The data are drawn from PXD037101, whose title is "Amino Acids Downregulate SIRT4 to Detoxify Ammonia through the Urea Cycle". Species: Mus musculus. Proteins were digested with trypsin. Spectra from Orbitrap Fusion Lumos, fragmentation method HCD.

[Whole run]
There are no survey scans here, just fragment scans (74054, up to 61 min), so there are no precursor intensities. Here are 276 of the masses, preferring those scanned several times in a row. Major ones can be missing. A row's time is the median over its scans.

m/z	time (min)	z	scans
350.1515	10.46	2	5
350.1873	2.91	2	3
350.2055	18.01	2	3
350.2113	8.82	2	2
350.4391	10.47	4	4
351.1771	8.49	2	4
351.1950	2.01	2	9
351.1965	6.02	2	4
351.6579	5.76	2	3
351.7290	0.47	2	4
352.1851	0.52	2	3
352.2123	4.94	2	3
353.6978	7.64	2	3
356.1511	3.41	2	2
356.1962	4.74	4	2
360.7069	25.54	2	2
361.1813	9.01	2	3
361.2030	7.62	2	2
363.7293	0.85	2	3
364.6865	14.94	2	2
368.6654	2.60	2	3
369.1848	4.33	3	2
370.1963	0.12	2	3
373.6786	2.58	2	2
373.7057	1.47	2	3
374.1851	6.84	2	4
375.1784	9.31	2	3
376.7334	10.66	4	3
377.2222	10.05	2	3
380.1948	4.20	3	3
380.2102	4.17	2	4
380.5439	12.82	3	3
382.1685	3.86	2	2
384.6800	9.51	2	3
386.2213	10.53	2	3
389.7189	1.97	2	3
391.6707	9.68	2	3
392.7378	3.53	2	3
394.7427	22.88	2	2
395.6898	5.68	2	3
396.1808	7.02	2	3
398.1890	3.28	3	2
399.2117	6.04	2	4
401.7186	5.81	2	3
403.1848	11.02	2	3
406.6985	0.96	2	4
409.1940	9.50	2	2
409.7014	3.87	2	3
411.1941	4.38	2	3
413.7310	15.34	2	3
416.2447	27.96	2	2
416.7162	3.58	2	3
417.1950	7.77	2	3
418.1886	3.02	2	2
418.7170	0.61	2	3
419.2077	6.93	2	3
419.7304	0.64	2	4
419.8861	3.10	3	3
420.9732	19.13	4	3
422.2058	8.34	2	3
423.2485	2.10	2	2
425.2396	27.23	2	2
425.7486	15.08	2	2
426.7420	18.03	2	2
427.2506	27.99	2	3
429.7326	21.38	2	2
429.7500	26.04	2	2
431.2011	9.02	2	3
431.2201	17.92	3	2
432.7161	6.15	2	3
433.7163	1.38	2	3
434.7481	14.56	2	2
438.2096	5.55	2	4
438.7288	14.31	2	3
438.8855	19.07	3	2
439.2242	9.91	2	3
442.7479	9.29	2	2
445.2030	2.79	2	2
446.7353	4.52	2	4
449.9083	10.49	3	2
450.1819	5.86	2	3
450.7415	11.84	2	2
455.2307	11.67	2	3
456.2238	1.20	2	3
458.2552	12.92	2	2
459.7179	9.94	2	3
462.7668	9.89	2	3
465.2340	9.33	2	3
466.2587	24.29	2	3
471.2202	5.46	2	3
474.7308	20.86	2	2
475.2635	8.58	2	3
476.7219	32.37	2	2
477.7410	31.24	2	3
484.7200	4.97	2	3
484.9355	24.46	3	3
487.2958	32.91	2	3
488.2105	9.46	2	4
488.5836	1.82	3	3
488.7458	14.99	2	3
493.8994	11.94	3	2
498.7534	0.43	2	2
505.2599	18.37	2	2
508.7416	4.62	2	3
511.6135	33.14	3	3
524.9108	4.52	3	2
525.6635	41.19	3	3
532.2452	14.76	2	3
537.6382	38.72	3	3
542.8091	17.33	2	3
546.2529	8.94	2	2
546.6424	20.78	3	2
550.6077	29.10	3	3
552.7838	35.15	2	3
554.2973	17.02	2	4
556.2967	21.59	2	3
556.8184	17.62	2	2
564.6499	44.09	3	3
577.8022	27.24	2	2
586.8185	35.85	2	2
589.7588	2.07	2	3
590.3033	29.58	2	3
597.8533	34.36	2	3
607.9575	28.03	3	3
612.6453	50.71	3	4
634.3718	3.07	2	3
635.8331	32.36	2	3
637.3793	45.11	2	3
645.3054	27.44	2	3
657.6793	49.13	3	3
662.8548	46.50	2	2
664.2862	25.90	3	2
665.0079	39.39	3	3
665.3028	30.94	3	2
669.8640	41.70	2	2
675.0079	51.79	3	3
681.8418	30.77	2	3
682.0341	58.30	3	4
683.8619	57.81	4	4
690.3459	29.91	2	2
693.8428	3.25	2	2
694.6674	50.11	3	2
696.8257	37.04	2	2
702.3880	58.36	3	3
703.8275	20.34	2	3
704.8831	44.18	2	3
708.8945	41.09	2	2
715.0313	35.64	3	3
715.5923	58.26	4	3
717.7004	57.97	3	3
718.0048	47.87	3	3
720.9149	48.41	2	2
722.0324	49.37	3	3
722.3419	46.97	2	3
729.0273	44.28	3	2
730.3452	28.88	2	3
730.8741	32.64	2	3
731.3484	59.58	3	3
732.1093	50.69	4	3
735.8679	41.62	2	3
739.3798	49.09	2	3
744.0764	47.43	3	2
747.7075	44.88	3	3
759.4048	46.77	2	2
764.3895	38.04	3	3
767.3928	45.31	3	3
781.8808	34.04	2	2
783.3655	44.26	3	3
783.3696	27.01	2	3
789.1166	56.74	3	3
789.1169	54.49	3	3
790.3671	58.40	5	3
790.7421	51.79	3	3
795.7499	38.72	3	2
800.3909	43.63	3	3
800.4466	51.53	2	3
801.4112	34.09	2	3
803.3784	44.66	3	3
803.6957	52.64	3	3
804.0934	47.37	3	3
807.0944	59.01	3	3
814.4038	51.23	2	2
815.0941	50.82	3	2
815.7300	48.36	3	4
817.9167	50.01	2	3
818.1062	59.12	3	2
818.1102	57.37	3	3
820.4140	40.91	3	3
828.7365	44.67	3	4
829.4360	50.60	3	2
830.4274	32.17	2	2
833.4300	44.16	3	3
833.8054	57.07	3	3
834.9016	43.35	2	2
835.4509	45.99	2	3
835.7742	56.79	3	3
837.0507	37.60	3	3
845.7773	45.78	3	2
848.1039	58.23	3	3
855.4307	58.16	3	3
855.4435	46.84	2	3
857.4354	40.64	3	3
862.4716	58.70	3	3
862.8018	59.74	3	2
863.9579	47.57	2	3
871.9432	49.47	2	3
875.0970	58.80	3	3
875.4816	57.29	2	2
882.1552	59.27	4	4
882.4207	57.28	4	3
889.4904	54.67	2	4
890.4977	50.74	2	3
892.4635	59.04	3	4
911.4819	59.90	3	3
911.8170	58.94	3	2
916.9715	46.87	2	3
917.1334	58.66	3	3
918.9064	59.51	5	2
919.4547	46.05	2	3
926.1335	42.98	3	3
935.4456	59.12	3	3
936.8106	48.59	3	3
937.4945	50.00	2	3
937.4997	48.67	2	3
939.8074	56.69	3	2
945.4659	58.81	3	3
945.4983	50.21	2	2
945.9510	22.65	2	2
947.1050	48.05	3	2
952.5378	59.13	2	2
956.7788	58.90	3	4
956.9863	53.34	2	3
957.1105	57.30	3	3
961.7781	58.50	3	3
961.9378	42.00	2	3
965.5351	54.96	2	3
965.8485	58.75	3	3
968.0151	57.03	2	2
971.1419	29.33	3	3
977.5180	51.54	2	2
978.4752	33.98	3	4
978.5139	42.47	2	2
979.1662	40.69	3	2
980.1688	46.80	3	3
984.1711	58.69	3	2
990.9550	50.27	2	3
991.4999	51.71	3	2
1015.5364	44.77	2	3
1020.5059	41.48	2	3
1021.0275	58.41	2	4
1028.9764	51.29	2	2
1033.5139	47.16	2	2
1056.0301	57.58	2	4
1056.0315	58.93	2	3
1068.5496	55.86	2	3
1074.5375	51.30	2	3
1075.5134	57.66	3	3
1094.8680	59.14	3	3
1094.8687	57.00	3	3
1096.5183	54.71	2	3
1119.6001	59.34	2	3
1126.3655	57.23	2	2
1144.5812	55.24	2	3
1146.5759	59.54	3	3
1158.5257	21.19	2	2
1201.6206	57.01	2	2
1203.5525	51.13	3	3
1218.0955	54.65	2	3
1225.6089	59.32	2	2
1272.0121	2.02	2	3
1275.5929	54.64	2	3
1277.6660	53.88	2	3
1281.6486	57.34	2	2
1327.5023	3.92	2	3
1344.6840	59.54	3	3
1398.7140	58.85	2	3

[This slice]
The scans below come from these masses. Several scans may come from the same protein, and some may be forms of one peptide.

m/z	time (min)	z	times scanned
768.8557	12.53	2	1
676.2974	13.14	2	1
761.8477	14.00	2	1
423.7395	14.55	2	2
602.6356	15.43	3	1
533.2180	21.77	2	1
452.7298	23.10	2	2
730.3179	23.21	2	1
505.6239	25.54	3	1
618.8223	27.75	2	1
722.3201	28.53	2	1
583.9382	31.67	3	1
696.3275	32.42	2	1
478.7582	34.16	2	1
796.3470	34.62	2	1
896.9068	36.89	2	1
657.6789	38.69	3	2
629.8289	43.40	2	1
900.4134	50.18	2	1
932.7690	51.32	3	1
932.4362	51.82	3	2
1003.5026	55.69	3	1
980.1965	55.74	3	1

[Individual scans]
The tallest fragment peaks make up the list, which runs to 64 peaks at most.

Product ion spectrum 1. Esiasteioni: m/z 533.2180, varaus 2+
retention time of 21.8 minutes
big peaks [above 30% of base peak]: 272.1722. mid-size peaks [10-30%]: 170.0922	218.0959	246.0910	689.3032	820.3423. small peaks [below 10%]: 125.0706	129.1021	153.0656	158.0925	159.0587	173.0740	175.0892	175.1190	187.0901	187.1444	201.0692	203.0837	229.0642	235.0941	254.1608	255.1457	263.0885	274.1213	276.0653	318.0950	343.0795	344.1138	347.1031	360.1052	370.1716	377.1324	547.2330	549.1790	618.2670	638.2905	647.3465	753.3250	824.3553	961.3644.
Sequence: NMMAAC(cam)DPR [high]
Protein: Tubulin beta-4B chain (Tubb4b, P68372) (or a close relative)
Marked peaks: 158.09 [y1-NH3], 175.09 [int. MA-CO], 175.12 [y1], 203.08 [int. MA], 218.10 [a2], 229.06 [b2-NH3], 235.09 [int. MM-CO], 246.09 [b2], 254.16 [y2-H2O], 255.15 [y2-NH3], 263.09 [int. MM], 272.17 [y2], 274.12 [y4++], 276.07 [int. C(cam)D], 347.10 [int. AC(cam)D], 360.11 [b3-NH3], 370.17 [y3-NH3], 377.13 [b3], 547.23 [y4], 618.27 [y5], 689.30 [y6], 820.34 [y7]

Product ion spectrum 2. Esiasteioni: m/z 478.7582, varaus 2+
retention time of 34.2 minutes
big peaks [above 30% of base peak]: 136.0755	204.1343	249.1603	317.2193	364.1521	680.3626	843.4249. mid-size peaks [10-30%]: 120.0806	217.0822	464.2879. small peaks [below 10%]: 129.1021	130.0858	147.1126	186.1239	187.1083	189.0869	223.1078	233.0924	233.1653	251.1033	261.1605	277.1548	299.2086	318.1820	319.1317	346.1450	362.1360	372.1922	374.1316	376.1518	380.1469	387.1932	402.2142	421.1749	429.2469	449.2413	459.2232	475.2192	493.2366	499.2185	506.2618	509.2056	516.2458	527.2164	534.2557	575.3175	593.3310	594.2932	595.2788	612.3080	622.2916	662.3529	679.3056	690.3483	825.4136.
Sequence: LYSEFLGK [high]
Protein: Glutathione S-transferase Mu 1 (Gstm1, P10649) (or a close relative)
Marked peaks: 120.08 [Imm-F], 129.10 [y1-H2O], 130.09 [y1-NH3], 136.08 [Imm-Y], 147.11 [y1], 186.12 [y2-H2O], 187.11 [y2-NH3], 189.09 [int. SE-CO], 204.13 [y2], 217.08 [int. SE], 223.11 [int. YS-CO], 233.09 [int. YS-H2O], 233.17 [int. FL-CO], 249.16 [a2], 251.10 [int. YS], 261.16 [int. FL], 277.15 [b2], 299.21 [y3-H2O], 317.22 [y3], 318.18 [int. FLG], 362.14 [int. YSE-H2O], 364.15 [int. SEF], 380.15 [int. YSE], 464.29 [y4], 475.22 [b4-H2O], 527.22 [int. YSEF], 575.32 [y5-H2O], 593.33 [y5], 622.29 [b5-H2O], 662.35 [y6-H2O], 680.36 [y6], 825.41 [y7-H2O], 843.42 [y7]

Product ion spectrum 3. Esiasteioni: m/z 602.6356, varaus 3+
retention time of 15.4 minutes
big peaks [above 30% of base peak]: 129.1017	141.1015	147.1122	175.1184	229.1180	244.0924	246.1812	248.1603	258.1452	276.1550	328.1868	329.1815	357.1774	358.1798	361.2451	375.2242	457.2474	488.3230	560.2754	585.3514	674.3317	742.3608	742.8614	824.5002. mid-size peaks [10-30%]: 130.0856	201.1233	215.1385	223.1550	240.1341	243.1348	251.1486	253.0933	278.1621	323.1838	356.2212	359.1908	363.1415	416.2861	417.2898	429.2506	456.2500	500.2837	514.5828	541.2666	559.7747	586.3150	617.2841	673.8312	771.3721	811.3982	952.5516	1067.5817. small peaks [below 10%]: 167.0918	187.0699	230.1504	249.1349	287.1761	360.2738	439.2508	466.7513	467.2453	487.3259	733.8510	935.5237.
Sequence: KH(cam)HLDGETEEERIR [very low]; K(cam)HHLDGETEEERIR [very low]
Same sequence; the site is what is uncertain.
Protein: Glutathione S-transferase Mu 1 (Gstm1, P10649), if the peptide is right
Marked peaks for the first candidate: 175.12 [y1], 278.16 [b4-H2O++], 287.18 [y4++], 323.18 [b2], 466.75 [y7++], 559.77 [y9++], 617.28 [b10++], 673.83 [y11++], 674.33 [y11++ 13C], 733.85 [y12-NH3++], 742.36 [y12++], 742.86 [y12++ 13C]

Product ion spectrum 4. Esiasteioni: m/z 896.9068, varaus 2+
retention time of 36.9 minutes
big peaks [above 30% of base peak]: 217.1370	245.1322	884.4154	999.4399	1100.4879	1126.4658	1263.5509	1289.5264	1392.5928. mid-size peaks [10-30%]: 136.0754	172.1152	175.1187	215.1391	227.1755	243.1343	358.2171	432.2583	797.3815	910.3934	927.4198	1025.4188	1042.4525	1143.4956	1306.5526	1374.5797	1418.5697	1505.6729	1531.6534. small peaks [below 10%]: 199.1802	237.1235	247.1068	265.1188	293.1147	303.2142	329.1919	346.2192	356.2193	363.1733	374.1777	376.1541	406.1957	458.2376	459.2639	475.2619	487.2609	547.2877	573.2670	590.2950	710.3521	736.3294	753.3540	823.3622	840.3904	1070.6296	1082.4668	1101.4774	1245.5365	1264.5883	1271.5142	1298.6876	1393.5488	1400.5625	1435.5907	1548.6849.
Sequence: MLLEYTDSSYDEK(carb)R [fairly high]
Protein: Glutathione S-transferase Mu 1 (Gstm1, P10649)
Marked peaks: 136.08 [Imm-Y], 175.12 [y1], 199.18 [int. LL-CO], 215.14 [int. LE-CO], 217.14 [a2], 227.18 [int. LL], 237.12 [int. YT-CO], 243.13 [int. LE], 245.13 [b2], 247.11 [int. YT-H2O], 265.12 [int. YT], 293.11 [int. EY], 329.19 [y2-NH3], 346.22 [y2], 356.22 [int. LLE], 358.22 [b3], 406.20 [int. LEY], 458.24 [y3-NH3], 459.26 [a4], 475.26 [y3], 487.26 [b4], 573.27 [y4-NH3], 590.30 [y4], 736.33 [y5-NH3], 753.35 [y5], 823.36 [y6-NH3], 840.39 [y6], 910.39 [y7-NH3], 927.42 [y7], 1025.42 [y8-NH3], 1042.45 [y8], 1126.47 [y9-NH3], 1143.50 [y9], 1289.53 [y10-NH3], 1306.55 [y10], 1418.57 [y11-NH3], 1435.59 [y11], 1531.65 [y12-NH3], 1548.68 [y12]

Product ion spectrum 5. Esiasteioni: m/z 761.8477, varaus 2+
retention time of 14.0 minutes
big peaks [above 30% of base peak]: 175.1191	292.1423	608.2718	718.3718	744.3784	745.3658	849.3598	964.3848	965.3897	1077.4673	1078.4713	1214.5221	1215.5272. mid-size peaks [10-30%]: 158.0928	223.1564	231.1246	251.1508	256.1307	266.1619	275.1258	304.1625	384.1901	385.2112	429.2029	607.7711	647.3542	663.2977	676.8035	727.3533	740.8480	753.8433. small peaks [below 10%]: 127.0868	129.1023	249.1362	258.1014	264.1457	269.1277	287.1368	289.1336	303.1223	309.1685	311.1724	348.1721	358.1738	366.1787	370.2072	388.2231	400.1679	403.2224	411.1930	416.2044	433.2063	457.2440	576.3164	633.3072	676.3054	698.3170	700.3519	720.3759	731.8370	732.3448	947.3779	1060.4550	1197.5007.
Sequence: K(carb)HHLDGETEEER [medium]; (carb)-KHHLDGETEEER [very low]
Same sequence; the site is what is uncertain.
Protein: Glutathione S-transferase Mu 1 (Gstm1, P10649)
Marked peaks for the first candidate: 158.09 [y1-NH3], 175.12 [y1], 287.14 [y2-NH3], 292.14 [b2-NH3], 304.16 [y2], 309.17 [b2], 366.18 [b6++], 429.20 [b3-NH3], 433.21 [y3], 607.77 [y10++], 663.30 [y5], 676.31 [y11++], 849.36 [y7], 964.38 [y8], 965.39 [y8 13C], 1060.46 [y9-NH3], 1077.47 [y9], 1197.50 [y10-NH3], 1214.52 [y10]

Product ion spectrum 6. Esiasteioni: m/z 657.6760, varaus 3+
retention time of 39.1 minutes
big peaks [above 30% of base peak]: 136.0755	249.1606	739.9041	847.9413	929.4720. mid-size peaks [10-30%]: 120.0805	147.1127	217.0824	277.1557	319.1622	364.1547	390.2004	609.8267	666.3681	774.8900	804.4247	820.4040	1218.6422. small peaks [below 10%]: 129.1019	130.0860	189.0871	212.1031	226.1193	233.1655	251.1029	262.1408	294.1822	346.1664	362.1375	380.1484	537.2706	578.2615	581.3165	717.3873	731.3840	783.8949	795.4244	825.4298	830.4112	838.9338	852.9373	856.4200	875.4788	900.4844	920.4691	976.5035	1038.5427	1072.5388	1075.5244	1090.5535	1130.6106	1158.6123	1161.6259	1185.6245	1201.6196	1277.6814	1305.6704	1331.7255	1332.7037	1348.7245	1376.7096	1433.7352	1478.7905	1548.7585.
Compared with scan 2, this peptide measures about 1014.50 Da heavier. The peaks in common include scan 2's b2 and y1. Shifted by that mass: scan 2's y2 to 1218.64 (y10 here), y3 to 1331.73 (y11 here), y4 to 1478.79 (y12 here).
Sequence: LYSEFLGK(cam)RPWFAGDK [fairly high]
Protein: Glutathione S-transferase Mu 1 (Gstm1, P10649) (or a close relative)
Marked peaks: 120.08 [Imm-F], 129.10 [y1-H2O], 130.09 [y1-NH3], 136.08 [Imm-Y], 147.11 [y1], 189.09 [int. SE-CO], 217.08 [int. SE], 249.16 [a2], 251.10 [int. YS], 262.14 [y2], 277.16 [b2], 319.16 [y3], 362.14 [int. YSE-H2O], 364.15 [int. SEF], 380.15 [int. YSE], 390.20 [y4], 537.27 [y5], 581.32 [y9++], 609.83 [y10++], 666.37 [y11++], 731.38 [y12-NH3++], 739.90 [y12++], 795.42 [y13-H2O++], 804.42 [y13++], 820.40 [y7], 838.93 [y14-H2O++], 847.94 [y14++], 920.47 [y15-H2O++], 929.47 [y15++], 976.50 [y8], 1161.63 [y9], 1201.62 [y10-NH3], 1218.64 [y10], 1331.73 [y11], 1478.79 [y12]

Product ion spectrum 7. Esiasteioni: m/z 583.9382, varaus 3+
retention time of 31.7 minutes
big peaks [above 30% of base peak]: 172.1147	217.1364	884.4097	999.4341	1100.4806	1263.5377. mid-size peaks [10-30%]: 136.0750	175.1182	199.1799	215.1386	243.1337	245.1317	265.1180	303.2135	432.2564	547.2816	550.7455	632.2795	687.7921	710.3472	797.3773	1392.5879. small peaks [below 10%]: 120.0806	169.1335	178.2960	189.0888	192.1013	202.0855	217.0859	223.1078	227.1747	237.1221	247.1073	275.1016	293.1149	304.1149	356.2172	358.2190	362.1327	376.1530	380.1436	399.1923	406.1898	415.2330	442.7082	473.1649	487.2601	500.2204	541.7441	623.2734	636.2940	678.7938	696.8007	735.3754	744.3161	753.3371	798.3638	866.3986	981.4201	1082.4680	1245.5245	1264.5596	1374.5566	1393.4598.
Compared with scan 4, this peptide measures about 43.01 Da lighter. Recurring here: that scan's b2, b3, b4 and y1. Moved by the same mass: that scan's y2 to 303.21, y3 to 432.26, y4 to 547.28, y5 to 710.35, y6 to 797.38.
Sequence: MLLEYTDSSYDEKR [high]
Protein: Glutathione S-transferase Mu 1 (Gstm1, P10649)
Marked peaks: 136.08 [Imm-Y], 175.12 [y1], 199.18 [int. LL-CO], 215.14 [int. LE-CO], 217.14 [a2], 227.17 [int. LL], 237.12 [int. YT-CO], 243.13 [int. LE], 245.13 [b2], 247.11 [int. YT-H2O], 265.12 [int. YT], 275.10 [int. EY-H2O], 293.11 [int. EY], 303.21 [y2], 304.11 [int. TDS], 356.22 [int. LLE], 358.22 [b3], 362.13 [int. YTD-H2O], 380.14 [int. YTD], 399.19 [y6++], 415.23 [y3-NH3], 432.26 [y3], 442.71 [y7++], 487.26 [b4], 500.22 [y8++], 541.74 [y9-H2O++], 547.28 [y4], 550.75 [y9++], 623.27 [y10-H2O++], 632.28 [y10++], 687.79 [y11-H2O++], 696.80 [y11++], 710.35 [y5], 753.34 [y12++], 797.38 [y6], 866.40 [b7], 884.41 [y7], 981.42 [y8-H2O], 999.43 [y8], 1082.47 [y9-H2O], 1100.48 [y9], 1245.52 [y10-H2O], 1263.54 [y10], 1392.59 [y11]

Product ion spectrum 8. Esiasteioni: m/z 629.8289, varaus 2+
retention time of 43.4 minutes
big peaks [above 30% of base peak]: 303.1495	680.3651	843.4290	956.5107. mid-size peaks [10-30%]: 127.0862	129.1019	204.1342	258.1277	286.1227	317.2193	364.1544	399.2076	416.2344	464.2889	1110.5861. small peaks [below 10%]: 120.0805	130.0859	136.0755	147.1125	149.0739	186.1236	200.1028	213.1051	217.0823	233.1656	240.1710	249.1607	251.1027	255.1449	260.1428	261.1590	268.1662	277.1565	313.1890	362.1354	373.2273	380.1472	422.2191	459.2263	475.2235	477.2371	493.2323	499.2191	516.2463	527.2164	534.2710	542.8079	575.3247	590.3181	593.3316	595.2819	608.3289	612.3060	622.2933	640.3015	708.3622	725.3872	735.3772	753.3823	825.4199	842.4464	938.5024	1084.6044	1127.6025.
Against scan 2, the neutral mass is about 302.14 Da heavier. Shared peaks include scan 2's y1, y2, y3, y4, y5, y6 and y7.
Sequence: MK(carb)LYSEFLGK [fairly high]
Protein: Glutathione S-transferase Mu 1 (Gstm1, P10649) (or a close relative)
Marked peaks: 120.08 [Imm-F], 129.10 [y1-H2O], 130.09 [y1-NH3], 136.08 [Imm-Y], 147.11 [y1], 186.12 [y2-H2O], 204.13 [y2], 217.08 [int. SE], 233.17 [int. FL-CO], 249.16 [int. LY-CO], 251.10 [int. YS], 261.16 [int. FL], 277.16 [int. LY], 286.12 [b2-NH3], 303.15 [b2], 317.22 [y3], 362.14 [int. YSE-H2O], 364.15 [int. SEF], 380.15 [int. YSE], 399.21 [b3-NH3], 416.23 [b3], 422.22 [y7++], 464.29 [y4], 477.24 [int. SEFL], 493.23 [int. LYSE], 527.22 [int. YSEF], 575.32 [y5-H2O], 593.33 [y5], 680.37 [y6], 825.42 [y7-H2O], 843.43 [y7], 938.50 [y8-H2O], 956.51 [y8], 1110.59 [y9-NH3], 1127.60 [y9]

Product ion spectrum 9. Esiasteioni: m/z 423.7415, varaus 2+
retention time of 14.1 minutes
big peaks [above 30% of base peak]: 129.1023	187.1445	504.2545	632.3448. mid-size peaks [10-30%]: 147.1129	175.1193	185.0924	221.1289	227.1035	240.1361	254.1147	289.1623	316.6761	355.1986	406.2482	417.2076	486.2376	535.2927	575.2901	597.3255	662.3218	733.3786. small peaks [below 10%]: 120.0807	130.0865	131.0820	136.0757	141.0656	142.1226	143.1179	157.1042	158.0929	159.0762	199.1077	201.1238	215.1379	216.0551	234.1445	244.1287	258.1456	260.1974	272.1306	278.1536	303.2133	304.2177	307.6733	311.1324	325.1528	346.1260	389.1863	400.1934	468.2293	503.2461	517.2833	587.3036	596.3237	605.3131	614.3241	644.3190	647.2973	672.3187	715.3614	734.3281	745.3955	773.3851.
Sequence: TIPEKMK [fairly high]
Protein: Glutathione S-transferase Mu 1 (Gstm1, P10649)
Marked peaks: 129.10 [y1-H2O], 130.09 [y1-NH3], 147.11 [y1], 187.14 [a2], 215.14 [b2], 278.15 [y2], 307.67 [y5-H2O++], 316.68 [y5++], 355.20 [int. PEK], 389.19 [int. EKM], 406.25 [y3], 486.24 [int. PEKM], 517.28 [y4-H2O], 535.29 [y4], 632.34 [y5]

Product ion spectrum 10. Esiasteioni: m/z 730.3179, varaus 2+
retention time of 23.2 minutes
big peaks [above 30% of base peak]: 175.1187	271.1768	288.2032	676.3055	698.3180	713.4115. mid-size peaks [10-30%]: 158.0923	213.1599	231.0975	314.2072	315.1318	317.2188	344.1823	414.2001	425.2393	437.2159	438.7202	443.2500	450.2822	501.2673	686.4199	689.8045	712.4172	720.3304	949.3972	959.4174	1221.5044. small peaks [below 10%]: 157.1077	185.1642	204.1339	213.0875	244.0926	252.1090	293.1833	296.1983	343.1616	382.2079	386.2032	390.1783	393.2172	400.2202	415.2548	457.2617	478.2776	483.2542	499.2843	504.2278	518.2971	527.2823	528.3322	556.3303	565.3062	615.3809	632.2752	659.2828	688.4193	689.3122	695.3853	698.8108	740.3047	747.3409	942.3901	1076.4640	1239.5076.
Sequence: RYTM(ox)GDAPDFDR [fairly high]
Protein: Glutathione S-transferase Mu 1 (Gstm1, P10649)
Marked peaks: 157.11 [y1-H2O], 158.09 [y1-NH3], 175.12 [y1], 393.22 [a3], 437.22 [y3], 632.28 [y5-NH3], 676.31 [b6-CH4SO], 698.32 [precursor-CH4SO++], 720.33 [y6], 740.30 [b6], 747.34 [b7-CH4SO], 959.42 [b9-CH4SO], 1076.46 [y10-CH4SO]

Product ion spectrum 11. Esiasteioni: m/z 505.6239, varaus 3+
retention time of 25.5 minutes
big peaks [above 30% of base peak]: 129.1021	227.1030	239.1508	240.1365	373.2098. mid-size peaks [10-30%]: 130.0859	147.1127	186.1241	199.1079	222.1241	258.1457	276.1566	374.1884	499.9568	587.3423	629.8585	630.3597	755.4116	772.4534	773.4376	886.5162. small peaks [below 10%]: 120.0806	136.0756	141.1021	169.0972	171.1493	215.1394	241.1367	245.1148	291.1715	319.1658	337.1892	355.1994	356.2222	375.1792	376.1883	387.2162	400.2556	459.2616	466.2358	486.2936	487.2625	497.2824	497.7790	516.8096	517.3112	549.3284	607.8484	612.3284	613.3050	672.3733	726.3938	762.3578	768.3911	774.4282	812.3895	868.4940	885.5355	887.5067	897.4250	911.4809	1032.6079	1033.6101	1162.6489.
Sequence: QKPEFLK(cam)TIPEK [fairly high]
Protein: Glutathione S-transferase Mu 1 (Gstm1, P10649)
Marked peaks: 120.08 [b2-H2O++], 129.10 [y1-H2O], 130.09 [y1-NH3], 147.11 [y1], 169.10 [b3-NH3++], 199.11 [int. PE-CO], 215.14 [int. TI], 227.10 [int. PE], 239.15 [b2-H2O], 240.14 [b2-NH3], 258.15 [y2-H2O], 276.16 [y2], 337.19 [b3-NH3], 355.20 [y3-H2O], 373.21 [y3], 400.26 [int. LK(cam)T], 466.24 [b4-NH3], 486.29 [y4], 516.81 [y8++], 517.31 [y8++ 13C], 587.34 [y5], 613.31 [b5-NH3], 629.86 [y10++], 672.37 [int. PEFLK(cam)], 772.45 [y6], 885.54 [y7], 1032.61 [y8], 1033.61 [y8 13C]

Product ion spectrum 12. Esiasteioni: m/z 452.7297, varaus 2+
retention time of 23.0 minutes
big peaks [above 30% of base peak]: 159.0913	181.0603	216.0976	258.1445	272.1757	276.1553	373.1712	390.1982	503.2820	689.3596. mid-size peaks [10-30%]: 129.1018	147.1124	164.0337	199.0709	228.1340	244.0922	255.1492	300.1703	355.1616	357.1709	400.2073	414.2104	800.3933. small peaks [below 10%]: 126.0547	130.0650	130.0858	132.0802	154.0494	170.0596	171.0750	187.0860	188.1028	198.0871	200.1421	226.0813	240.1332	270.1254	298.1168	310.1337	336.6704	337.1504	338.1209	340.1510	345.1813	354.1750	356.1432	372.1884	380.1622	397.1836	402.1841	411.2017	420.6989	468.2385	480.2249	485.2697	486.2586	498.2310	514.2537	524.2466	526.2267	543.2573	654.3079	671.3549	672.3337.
Sequence: SQWLNEK [high]
Protein: Glutathione S-transferase Mu 1 (Gstm1, P10649) (or a close relative)
Marked peaks: 129.10 [y1-H2O], 130.09 [y1-NH3], 147.11 [y1], 159.09 [Imm-W], 188.10 [a2], 198.09 [b2-H2O], 199.07 [b2-NH3], 216.10 [b2], 226.08 [int. NE-H2O], 228.13 [int. LN], 244.09 [int. NE], 258.14 [y2-H2O], 272.18 [int. WL-CO], 276.16 [y2], 300.17 [int. WL], 336.67 [y5-NH3++], 345.18 [y5++], 372.19 [y3-H2O], 373.17 [y3-NH3], 390.20 [y3], 400.21 [y6-H2O++], 414.21 [int. WLN], 485.27 [y4-H2O], 486.26 [y4-NH3], 498.23 [b4-NH3], 503.28 [y4], 543.26 [int. WLNE], 671.35 [y5-H2O], 672.33 [y5-NH3], 689.36 [y5], 800.39 [y6-NH3]

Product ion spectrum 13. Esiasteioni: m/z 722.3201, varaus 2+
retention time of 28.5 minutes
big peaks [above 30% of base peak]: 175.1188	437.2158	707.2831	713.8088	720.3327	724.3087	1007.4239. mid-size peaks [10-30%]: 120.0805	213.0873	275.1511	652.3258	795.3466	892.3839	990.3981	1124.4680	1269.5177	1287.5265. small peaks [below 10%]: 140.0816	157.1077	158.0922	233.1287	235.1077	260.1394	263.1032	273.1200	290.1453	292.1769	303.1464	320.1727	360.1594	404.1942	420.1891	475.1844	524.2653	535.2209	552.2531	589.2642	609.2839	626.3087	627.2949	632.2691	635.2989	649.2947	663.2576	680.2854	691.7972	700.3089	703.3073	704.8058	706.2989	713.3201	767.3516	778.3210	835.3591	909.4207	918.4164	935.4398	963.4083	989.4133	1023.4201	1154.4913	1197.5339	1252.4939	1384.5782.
Compared with scan 10, this peptide measures about 16.00 Da lighter. Shared peaks include that scan's y1, y3 and y6. Moved by the same mass: scan 10's b6 to 724.31.
Sequence: RYTMGDAPDFDR [high]
Protein: Glutathione S-transferase Mu 1 (Gstm1, P10649)
Marked peaks: 120.08 [Imm-F], 157.11 [y1-H2O], 158.09 [y1-NH3], 175.12 [y1], 213.09 [int. PD], 235.11 [int. DF-CO], 263.10 [int. DF], 273.12 [y2-NH3], 290.15 [y2], 292.18 [a2], 303.15 [b2-NH3], 320.17 [b2], 404.19 [b3-NH3], 420.19 [y3-NH3], 437.22 [y3], 475.18 [int. PDFD], 524.27 [a4], 535.22 [y4-NH3], 552.25 [b4], 609.28 [b5], 632.27 [y5-NH3], 649.29 [y5], 703.31 [y6-NH3], 706.30 [b6-H2O], 707.28 [b6-NH3], 713.32 [precursor-H2O++], 713.81 [precursor-NH3++], 720.33 [y6], 724.31 [b6], 767.35 [a7], 778.32 [b7-NH3], 795.35 [b7], 835.36 [y7], 989.41 [b9-H2O], 990.40 [b9-NH3], 1007.42 [b9], 1023.42 [y9], 1124.47 [y10], 1154.49 [b10], 1252.49 [b11-NH3], 1269.52 [b11], 1287.53 [y11]

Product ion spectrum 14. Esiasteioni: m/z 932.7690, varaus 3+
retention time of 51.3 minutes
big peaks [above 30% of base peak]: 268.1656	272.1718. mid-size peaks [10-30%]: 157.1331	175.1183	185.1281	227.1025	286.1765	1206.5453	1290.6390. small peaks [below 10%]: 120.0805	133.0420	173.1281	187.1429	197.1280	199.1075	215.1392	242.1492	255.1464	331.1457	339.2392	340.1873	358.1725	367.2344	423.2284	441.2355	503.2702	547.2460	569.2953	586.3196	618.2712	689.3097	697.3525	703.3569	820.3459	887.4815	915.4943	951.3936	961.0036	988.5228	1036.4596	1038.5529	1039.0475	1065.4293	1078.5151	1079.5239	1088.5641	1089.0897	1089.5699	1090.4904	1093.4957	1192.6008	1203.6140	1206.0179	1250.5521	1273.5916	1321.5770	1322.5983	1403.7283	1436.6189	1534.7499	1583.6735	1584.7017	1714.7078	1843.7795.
Compared with scan 1, the neutral mass is about 1730.86 Da heavier. The peaks in common include scan 1's y1, y2, y5, y6 and y7.
Sequence: ALTVPELTQQMFDAK(cm)NMMAAC(cam)DPR [medium]
Protein: Tubulin beta-4B chain (Tubb4b, P68372) (or a close relative), if the peptide is right
Marked peaks: 120.08 [Imm-F], 133.04 [Imm-C(cam)], 157.13 [a2], 175.12 [y1], 185.13 [b2], 197.13 [int. VP], 199.11 [int. PE-CO], 215.14 [int. LT], 227.10 [int. PE], 255.15 [y2-NH3], 268.17 [b3-H2O], 272.17 [y2], 286.18 [b3], 340.19 [int. PEL], 358.17 [int. TQQ], 367.23 [b4-H2O], 441.24 [int. PELT], 569.30 [int. PELTQ], 618.27 [y5], 689.31 [y6], 697.35 [int. PELTQQ], 820.35 [y7], 951.39 [y8], 1065.43 [y9], 1093.50 [y18++], 1206.55 [y20++], 1843.78 [y15]

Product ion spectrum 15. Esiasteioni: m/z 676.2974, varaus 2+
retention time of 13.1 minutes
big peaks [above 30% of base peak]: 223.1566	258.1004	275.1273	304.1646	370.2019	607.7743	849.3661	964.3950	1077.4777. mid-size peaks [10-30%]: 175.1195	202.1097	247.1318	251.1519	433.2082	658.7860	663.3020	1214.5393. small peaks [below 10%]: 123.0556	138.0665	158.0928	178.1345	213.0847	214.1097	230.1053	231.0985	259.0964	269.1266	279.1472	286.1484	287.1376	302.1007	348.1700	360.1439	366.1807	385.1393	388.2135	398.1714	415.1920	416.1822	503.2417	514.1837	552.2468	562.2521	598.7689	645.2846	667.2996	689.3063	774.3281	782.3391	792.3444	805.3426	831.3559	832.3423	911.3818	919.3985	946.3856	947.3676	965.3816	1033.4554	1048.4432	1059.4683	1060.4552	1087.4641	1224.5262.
Sequence: HHLDGETEEER [high]
Protein: Glutathione S-transferase Mu 1 (Gstm1, P10649)
Marked peaks: 158.09 [y1-NH3], 175.12 [y1], 223.16 [int. HL-CO], 231.10 [int. ET], 247.13 [a2], 251.15 [int. HL], 259.10 [int. EE], 275.13 [b2], 287.14 [y2-NH3], 302.10 [int. DGE], 304.16 [y2], 360.14 [int. ETE], 366.18 [int. HLD], 370.20 [b3-H2O], 388.21 [b3], 416.18 [y3-NH3], 433.21 [y3], 503.24 [b4], 562.25 [y4], 598.77 [y10-H2O++], 607.77 [y10++], 645.28 [y5-H2O], 663.30 [y5], 667.30 [precursor-H2O++], 689.31 [b6], 774.33 [y6-H2O], 792.34 [y6], 831.36 [y7-H2O], 832.34 [y7-NH3], 849.37 [y7], 919.40 [b8], 946.39 [y8-H2O], 947.37 [y8-NH3], 964.40 [y8], 1048.44 [b9], 1059.47 [y9-H2O], 1060.46 [y9-NH3], 1077.48 [y9], 1214.54 [y10]

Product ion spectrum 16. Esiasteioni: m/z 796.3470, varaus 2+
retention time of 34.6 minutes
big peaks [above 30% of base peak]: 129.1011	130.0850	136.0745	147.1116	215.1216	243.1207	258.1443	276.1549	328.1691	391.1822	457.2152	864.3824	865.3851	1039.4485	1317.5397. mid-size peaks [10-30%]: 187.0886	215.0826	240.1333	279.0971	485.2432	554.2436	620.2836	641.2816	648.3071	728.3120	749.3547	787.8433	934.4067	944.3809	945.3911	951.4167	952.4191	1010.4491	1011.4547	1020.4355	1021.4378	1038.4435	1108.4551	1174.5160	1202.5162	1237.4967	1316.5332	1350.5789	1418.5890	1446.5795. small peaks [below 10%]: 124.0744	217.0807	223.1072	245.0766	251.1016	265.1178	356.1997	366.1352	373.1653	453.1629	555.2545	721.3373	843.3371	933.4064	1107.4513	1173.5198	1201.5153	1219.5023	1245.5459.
Sequence: M(ox)LLE(-h2o)YTDSSYDEK [very low]
Protein: Glutathione S-transferase Mu 1 (Gstm1, P10649), if the peptide is right
Marked peaks: 129.10 [y1-H2O], 130.09 [y1-NH3], 136.07 [Imm-Y], 147.11 [y1], 217.08 [int. TD], 223.11 [int. SY-CO], 243.12 [b2-H2O], 245.08 [int. DE], 251.10 [int. SY], 258.14 [y2-H2O], 265.12 [int. YT], 276.15 [y2], 279.10 [int. YD], 356.20 [b3-H2O], 391.18 [y3], 453.16 [int. DSSY], 485.24 [b4], 554.24 [y4], 641.28 [y5], 648.31 [b5], 728.31 [y6], 749.35 [b6], 787.84 [precursor-NH3++], 843.34 [y7], 864.38 [b7], 865.39 [b7 13C], 933.41 [b8-H2O], 944.38 [y8], 945.39 [y8 13C], 951.42 [b8], 1010.45 [a9], 1020.44 [b9-H2O], 1038.44 [b9], 1107.45 [y9], 1173.52 [a10], 1201.52 [b10], 1316.53 [b11]

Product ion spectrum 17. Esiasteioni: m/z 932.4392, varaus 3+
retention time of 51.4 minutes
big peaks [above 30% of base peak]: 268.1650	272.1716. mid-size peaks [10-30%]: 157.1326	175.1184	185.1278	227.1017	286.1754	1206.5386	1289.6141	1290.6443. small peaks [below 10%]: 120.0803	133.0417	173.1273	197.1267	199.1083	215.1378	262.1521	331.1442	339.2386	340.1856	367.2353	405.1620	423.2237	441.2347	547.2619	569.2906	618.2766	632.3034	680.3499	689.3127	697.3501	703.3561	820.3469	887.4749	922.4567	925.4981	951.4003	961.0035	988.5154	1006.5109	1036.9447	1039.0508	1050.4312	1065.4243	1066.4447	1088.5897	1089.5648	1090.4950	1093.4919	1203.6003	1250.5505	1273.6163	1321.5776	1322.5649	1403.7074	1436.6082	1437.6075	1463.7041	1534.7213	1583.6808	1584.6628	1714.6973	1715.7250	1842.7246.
Compared with scan 1, the neutral mass is about 1729.87 Da heavier. The peaks in common include that scan's y1, y2, y5, y6 and y7.
Sequence: ALTVPELTQQMFDAK(cam)NMMAAC(cam)DPR [fairly high]
Protein: Tubulin beta-4B chain (Tubb4b, P68372) (or a close relative)
Marked peaks: 120.08 [Imm-F], 133.04 [Imm-C(cam)], 157.13 [a2], 175.12 [y1], 185.13 [b2], 197.13 [int. VP], 199.11 [int. PE-CO], 215.14 [int. LT], 227.10 [int. PE], 268.17 [b3-H2O], 272.17 [y2], 286.18 [b3], 340.19 [int. PEL], 367.24 [b4-H2O], 405.16 [int. MMAA], 441.23 [int. PELT], 569.29 [int. PELTQ], 618.28 [y5], 689.31 [y6], 697.35 [int. PELTQQ], 820.35 [y7], 951.40 [y8], 1065.42 [y9], 1250.55 [y10], 1321.58 [y11], 1436.61 [y12], 1437.61 [y12 13C], 1583.68 [y13], 1714.70 [y14]

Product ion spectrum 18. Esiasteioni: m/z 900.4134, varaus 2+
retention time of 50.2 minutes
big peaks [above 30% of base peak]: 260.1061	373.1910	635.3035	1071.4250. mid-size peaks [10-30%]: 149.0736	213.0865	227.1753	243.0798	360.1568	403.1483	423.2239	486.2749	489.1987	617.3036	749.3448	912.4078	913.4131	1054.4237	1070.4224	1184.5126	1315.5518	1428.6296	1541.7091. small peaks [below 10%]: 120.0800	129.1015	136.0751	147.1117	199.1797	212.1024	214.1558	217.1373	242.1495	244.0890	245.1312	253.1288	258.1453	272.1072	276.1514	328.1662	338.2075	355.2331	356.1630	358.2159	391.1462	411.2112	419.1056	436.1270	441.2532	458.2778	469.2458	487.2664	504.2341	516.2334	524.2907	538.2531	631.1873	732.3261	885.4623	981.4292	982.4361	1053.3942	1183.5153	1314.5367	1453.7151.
Sequence: unassigned

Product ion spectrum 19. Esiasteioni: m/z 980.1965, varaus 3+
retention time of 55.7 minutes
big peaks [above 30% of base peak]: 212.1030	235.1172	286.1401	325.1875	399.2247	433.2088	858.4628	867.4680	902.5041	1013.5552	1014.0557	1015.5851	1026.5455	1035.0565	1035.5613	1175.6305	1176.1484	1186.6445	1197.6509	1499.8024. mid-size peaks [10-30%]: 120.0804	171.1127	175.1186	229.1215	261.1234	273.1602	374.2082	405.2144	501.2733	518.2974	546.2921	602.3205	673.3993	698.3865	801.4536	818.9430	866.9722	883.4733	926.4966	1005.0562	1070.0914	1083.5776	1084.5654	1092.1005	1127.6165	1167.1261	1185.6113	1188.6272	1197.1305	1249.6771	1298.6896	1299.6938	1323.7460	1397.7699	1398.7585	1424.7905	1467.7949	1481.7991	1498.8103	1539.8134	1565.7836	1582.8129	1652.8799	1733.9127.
Sequence: LGLDFPNLPYLIDGSHK(carb)ITQSNAILR [very low]
Protein: Glutathione S-transferase Mu 1 (Gstm1, P10649) (or a close relative), if the peptide is right
Marked peaks: 120.08 [Imm-F], 171.11 [b2], 175.12 [y1], 286.14 [int. GLD], 325.19 [int. PNL], 374.21 [int. LPY], 399.22 [b4], 433.21 [int. GLDF], 518.30 [a5], 546.29 [b5], 602.32 [int. PYLID], 673.40 [y6], 698.39 [int. PNLPYL], 801.45 [y7], 902.50 [y8], 1015.59 [y9], 1026.55 [y18-NH3++], 1035.06 [y18++], 1035.56 [y18++ 13C], 1188.63 [y21-NH3++], 1323.75 [y11], 1467.79 [y13], 1565.78 [y14-NH3], 1582.81 [y14]

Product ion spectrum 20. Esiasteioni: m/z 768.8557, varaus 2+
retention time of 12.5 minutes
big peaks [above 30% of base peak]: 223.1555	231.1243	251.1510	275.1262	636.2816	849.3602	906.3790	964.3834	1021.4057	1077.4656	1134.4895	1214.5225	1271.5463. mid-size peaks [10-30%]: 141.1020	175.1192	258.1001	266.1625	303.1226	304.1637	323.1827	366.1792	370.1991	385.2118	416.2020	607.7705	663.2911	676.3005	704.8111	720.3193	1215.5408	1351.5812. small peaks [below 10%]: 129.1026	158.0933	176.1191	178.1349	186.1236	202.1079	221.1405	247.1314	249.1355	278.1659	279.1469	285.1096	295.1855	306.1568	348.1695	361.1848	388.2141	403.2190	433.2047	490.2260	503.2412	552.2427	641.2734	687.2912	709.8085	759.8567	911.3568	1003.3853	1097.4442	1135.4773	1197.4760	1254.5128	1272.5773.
Sequence: KHHLDGETEE(cam)ER [very low]; KHHLDGETE(cam)EER [very low]; KHHLDGETEEE(cam)R [very low]; KHHLDGE(cam)TEEER [very low]
Same sequence; the site is what is uncertain.
Protein: Glutathione S-transferase Mu 1 (Gstm1, P10649), if the peptide is right
Marked peaks for the first candidate: 158.09 [y1-NH3], 175.12 [y1], 223.16 [int. HL-CO], 247.13 [int. HH-CO], 249.14 [b2-NH3], 251.15 [int. HL], 266.16 [b2], 275.13 [int. HH], 304.16 [y2], 366.18 [int. HLD], 385.21 [b3-H2O], 403.22 [b3], 490.23 [y3], 636.28 [y10++], 704.81 [y11++], 720.32 [y5], 759.86 [precursor-H2O++], 849.36 [y6], 906.38 [y7], 1003.39 [y8-H2O], 1021.41 [y8], 1134.49 [y9], 1215.54 [b10-H2O], 1254.51 [y10-NH3], 1271.55 [y10]

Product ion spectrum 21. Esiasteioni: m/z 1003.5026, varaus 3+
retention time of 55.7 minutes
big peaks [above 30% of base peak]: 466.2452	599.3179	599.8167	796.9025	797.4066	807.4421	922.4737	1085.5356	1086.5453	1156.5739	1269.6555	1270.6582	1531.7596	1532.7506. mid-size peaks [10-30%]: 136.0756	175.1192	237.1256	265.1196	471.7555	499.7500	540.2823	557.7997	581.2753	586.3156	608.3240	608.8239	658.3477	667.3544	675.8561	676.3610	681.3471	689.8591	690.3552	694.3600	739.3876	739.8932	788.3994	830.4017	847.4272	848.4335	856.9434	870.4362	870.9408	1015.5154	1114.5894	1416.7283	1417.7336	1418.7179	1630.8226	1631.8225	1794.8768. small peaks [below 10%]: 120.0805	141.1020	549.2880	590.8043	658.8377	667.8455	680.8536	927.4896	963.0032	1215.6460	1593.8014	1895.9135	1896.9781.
Sequence: RPWFAGDK(cam)VTYVDFLAYDILDQYR [fairly high]
Protein: Glutathione S-transferase Mu 1 (Gstm1, P10649) (or a close relative)
Marked peaks: 120.08 [Imm-F], 136.08 [Imm-Y], 175.12 [y1], 237.13 [int. TY-CO], 265.12 [int. TY], 466.25 [y3], 499.75 [b8-NH3++], 549.29 [b9-NH3++], 557.80 [b9++], 581.28 [y4], 599.32 [b10-H2O++], 599.82 [b10-NH3++], 608.32 [b10++], 608.82 [b10++ 13C], 658.35 [b5], 680.85 [b11-H2O++], 681.35 [b11-NH3++], 689.86 [b11++], 690.36 [b11++ 13C], 694.36 [y5], 739.39 [b12++], 739.89 [b12++ 13C], 788.40 [b13-NH3++], 796.90 [b13++], 797.41 [b13++ 13C], 807.44 [y6], 830.40 [b7], 870.44 [b14++], 870.94 [b14++ 13C], 922.47 [y7], 1015.52 [b8], 1085.54 [y8], 1086.55 [y8 13C], 1114.59 [b9], 1156.57 [y9], 1215.65 [b10], 1269.66 [y10], 1270.66 [y10 13C], 1416.73 [y11], 1417.73 [y11 13C], 1531.76 [y12], 1532.75 [y12 13C], 1630.82 [y13], 1631.82 [y13 13C]

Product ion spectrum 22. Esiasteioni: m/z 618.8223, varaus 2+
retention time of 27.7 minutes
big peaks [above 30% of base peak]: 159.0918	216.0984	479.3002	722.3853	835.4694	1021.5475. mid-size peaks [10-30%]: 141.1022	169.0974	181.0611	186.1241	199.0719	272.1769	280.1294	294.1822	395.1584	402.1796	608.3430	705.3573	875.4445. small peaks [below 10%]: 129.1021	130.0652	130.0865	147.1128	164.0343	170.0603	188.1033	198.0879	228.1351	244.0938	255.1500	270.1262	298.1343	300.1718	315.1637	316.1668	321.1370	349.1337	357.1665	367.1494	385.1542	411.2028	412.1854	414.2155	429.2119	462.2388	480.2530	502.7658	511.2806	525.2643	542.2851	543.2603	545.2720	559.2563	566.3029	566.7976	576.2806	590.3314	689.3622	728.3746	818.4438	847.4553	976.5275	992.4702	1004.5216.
Relative to scan 12, this peptide measures about 332.19 Da heavier. The peaks in common include that scan's b2 and y1. Moved by the same mass, divided by the ion's charge: that scan's y2 to 608.34 (y4 here), y3 to 722.39 (y5 here), y4 to 835.47 (y6 here), y5 to 1021.55 (y7 here), y5++ to 511.28 (y7++ here).
Sequence: SQWLNEK(cam)FK [medium]
Protein: Glutathione S-transferase Mu 1 (Gstm1, P10649) (or a close relative), if the peptide is right
Marked peaks: 129.10 [y1-H2O], 130.09 [y1-NH3], 147.11 [y1], 159.09 [Imm-W], 188.10 [a2], 198.09 [b2-H2O], 199.07 [b2-NH3], 216.10 [b2], 228.14 [int. LN], 244.09 [int. NE], 272.18 [int. WL-CO], 294.18 [y2], 300.17 [int. WL], 385.15 [b3-NH3], 402.18 [b3], 411.20 [int. NEK(cam)-H2O], 414.22 [int. WLN], 429.21 [int. NEK(cam)], 462.24 [int. EK(cam)F], 479.30 [y3], 502.77 [y7-NH3++], 511.28 [y7++], 543.26 [int. WLNE], 566.30 [y8-H2O++], 566.80 [y8-NH3++], 576.28 [int. NEK(cam)F], 590.33 [y4-H2O], 608.34 [y4], 705.36 [y5-NH3], 722.39 [y5], 818.44 [y6-NH3], 835.47 [y6], 1004.52 [y7-NH3], 1021.55 [y7]

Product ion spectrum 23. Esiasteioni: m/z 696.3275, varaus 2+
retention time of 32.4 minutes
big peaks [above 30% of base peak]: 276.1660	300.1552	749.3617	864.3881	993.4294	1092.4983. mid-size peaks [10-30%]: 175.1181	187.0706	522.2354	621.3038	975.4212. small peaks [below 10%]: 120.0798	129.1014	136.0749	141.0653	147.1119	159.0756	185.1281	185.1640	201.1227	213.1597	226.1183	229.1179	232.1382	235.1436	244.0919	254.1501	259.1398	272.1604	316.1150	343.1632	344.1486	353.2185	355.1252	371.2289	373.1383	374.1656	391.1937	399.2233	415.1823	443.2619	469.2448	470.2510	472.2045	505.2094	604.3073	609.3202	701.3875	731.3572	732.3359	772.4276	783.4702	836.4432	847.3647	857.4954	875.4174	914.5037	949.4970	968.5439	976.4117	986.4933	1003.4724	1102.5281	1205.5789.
Sequence: ADIVEN(deam)QVMDTR [high]
Protein: Glutathione S-transferase Mu 1 (Gstm1, P10649)
Marked peaks: 159.08 [a2], 175.12 [y1], 185.16 [int. IV-CO], 187.07 [b2], 201.12 [int. DI-CO], 213.16 [int. IV], 229.12 [int. DI], 244.09 [int. N(deam)Q], 259.14 [y2-NH3], 272.16 [a3], 276.17 [y2], 300.16 [b3], 343.16 [int. N(deam)QV], 355.13 [int. EN(deam)Q-H2O], 371.23 [a4], 373.14 [int. EN(deam)Q], 374.17 [y3-NH3], 391.19 [y3], 399.22 [b4], 472.20 [int. VEN(deam)Q], 505.21 [y4-NH3], 522.24 [y4], 621.30 [y5], 732.34 [y6-NH3], 749.36 [y6], 847.36 [y7-NH3], 864.39 [y7], 975.42 [y8-H2O], 976.41 [y8-NH3], 993.43 [y8], 1092.50 [y9], 1205.58 [y10]

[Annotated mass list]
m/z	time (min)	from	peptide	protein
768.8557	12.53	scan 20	KHHLDGETEE(cam)ER (only a guess)	Gstm1, if the peptide is right
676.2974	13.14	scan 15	HHLDGETEEER	Gstm1
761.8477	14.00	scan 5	K(carb)HHLDGETEEER (site uncertain)	Gstm1
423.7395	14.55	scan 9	TIPEKMK	Gstm1
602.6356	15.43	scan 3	KH(cam)HLDGETEEERIR (only a guess)	Gstm1, if the peptide is right
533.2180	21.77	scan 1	NMMAAC(cam)DPR	Tubb4b (or a close relative)
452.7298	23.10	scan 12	SQWLNEK	Gstm1 (or a close relative)
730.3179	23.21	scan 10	RYTM(ox)GDAPDFDR	Gstm1
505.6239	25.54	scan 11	QKPEFLK(cam)TIPEK	Gstm1
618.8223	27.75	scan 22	SQWLNEK(cam)FK (uncertain)	Gstm1 (or a close relative), if the peptide is right
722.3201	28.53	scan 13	RYTMGDAPDFDR	Gstm1
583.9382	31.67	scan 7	MLLEYTDSSYDEKR	Gstm1
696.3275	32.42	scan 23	ADIVEN(deam)QVMDTR	Gstm1
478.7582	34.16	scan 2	LYSEFLGK	Gstm1 (or a close relative)
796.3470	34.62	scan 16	M(ox)LLE(-h2o)YTDSSYDEK (only a guess)	Gstm1, if the peptide is right
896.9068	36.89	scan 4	MLLEYTDSSYDEK(carb)R	Gstm1
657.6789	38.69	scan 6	LYSEFLGK(cam)RPWFAGDK	Gstm1 (or a close relative)
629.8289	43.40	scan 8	MK(carb)LYSEFLGK	Gstm1 (or a close relative)
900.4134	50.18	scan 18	unknown	-
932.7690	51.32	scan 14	ALTVPELTQQMFDAK(cm)NMMAAC(cam)DPR (uncertain)	Tubb4b (or a close relative), if the peptide is right
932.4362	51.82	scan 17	ALTVPELTQQMFDAK(cam)NMMAAC(cam)DPR	Tubb4b (or a close relative)
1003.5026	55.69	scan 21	RPWFAGDK(cam)VTYVDFLAYDILDQYR	Gstm1 (or a close relative)
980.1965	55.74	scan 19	LGLDFPNLPYLIDGSHK(carb)ITQSNAILR (only a guess)	Gstm1 (or a close relative), if the peptide is right

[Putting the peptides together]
- Scans 1 and 17: 2 peptides of Tubulin beta-4B chain (Tubb4b, P68372). These scans cover residues 283-306 of its 445 residues. Each could also come from a close relative. Scan 14 may belong here too.
- Scans 2, 4, 5, 6, 7, 8, 9, 10, 11, 12, 13, 15, 21 and 23: 12 peptides of Glutathione S-transferase Mu 1 (Gstm1, P10649). These scans cover residues 19-50, 83-94, 97-108 and 123-168 of its 218 residues. 5 of the peptides could also come from a close relative. Scans 3, 16, 19, 20 and 22 may belong here too.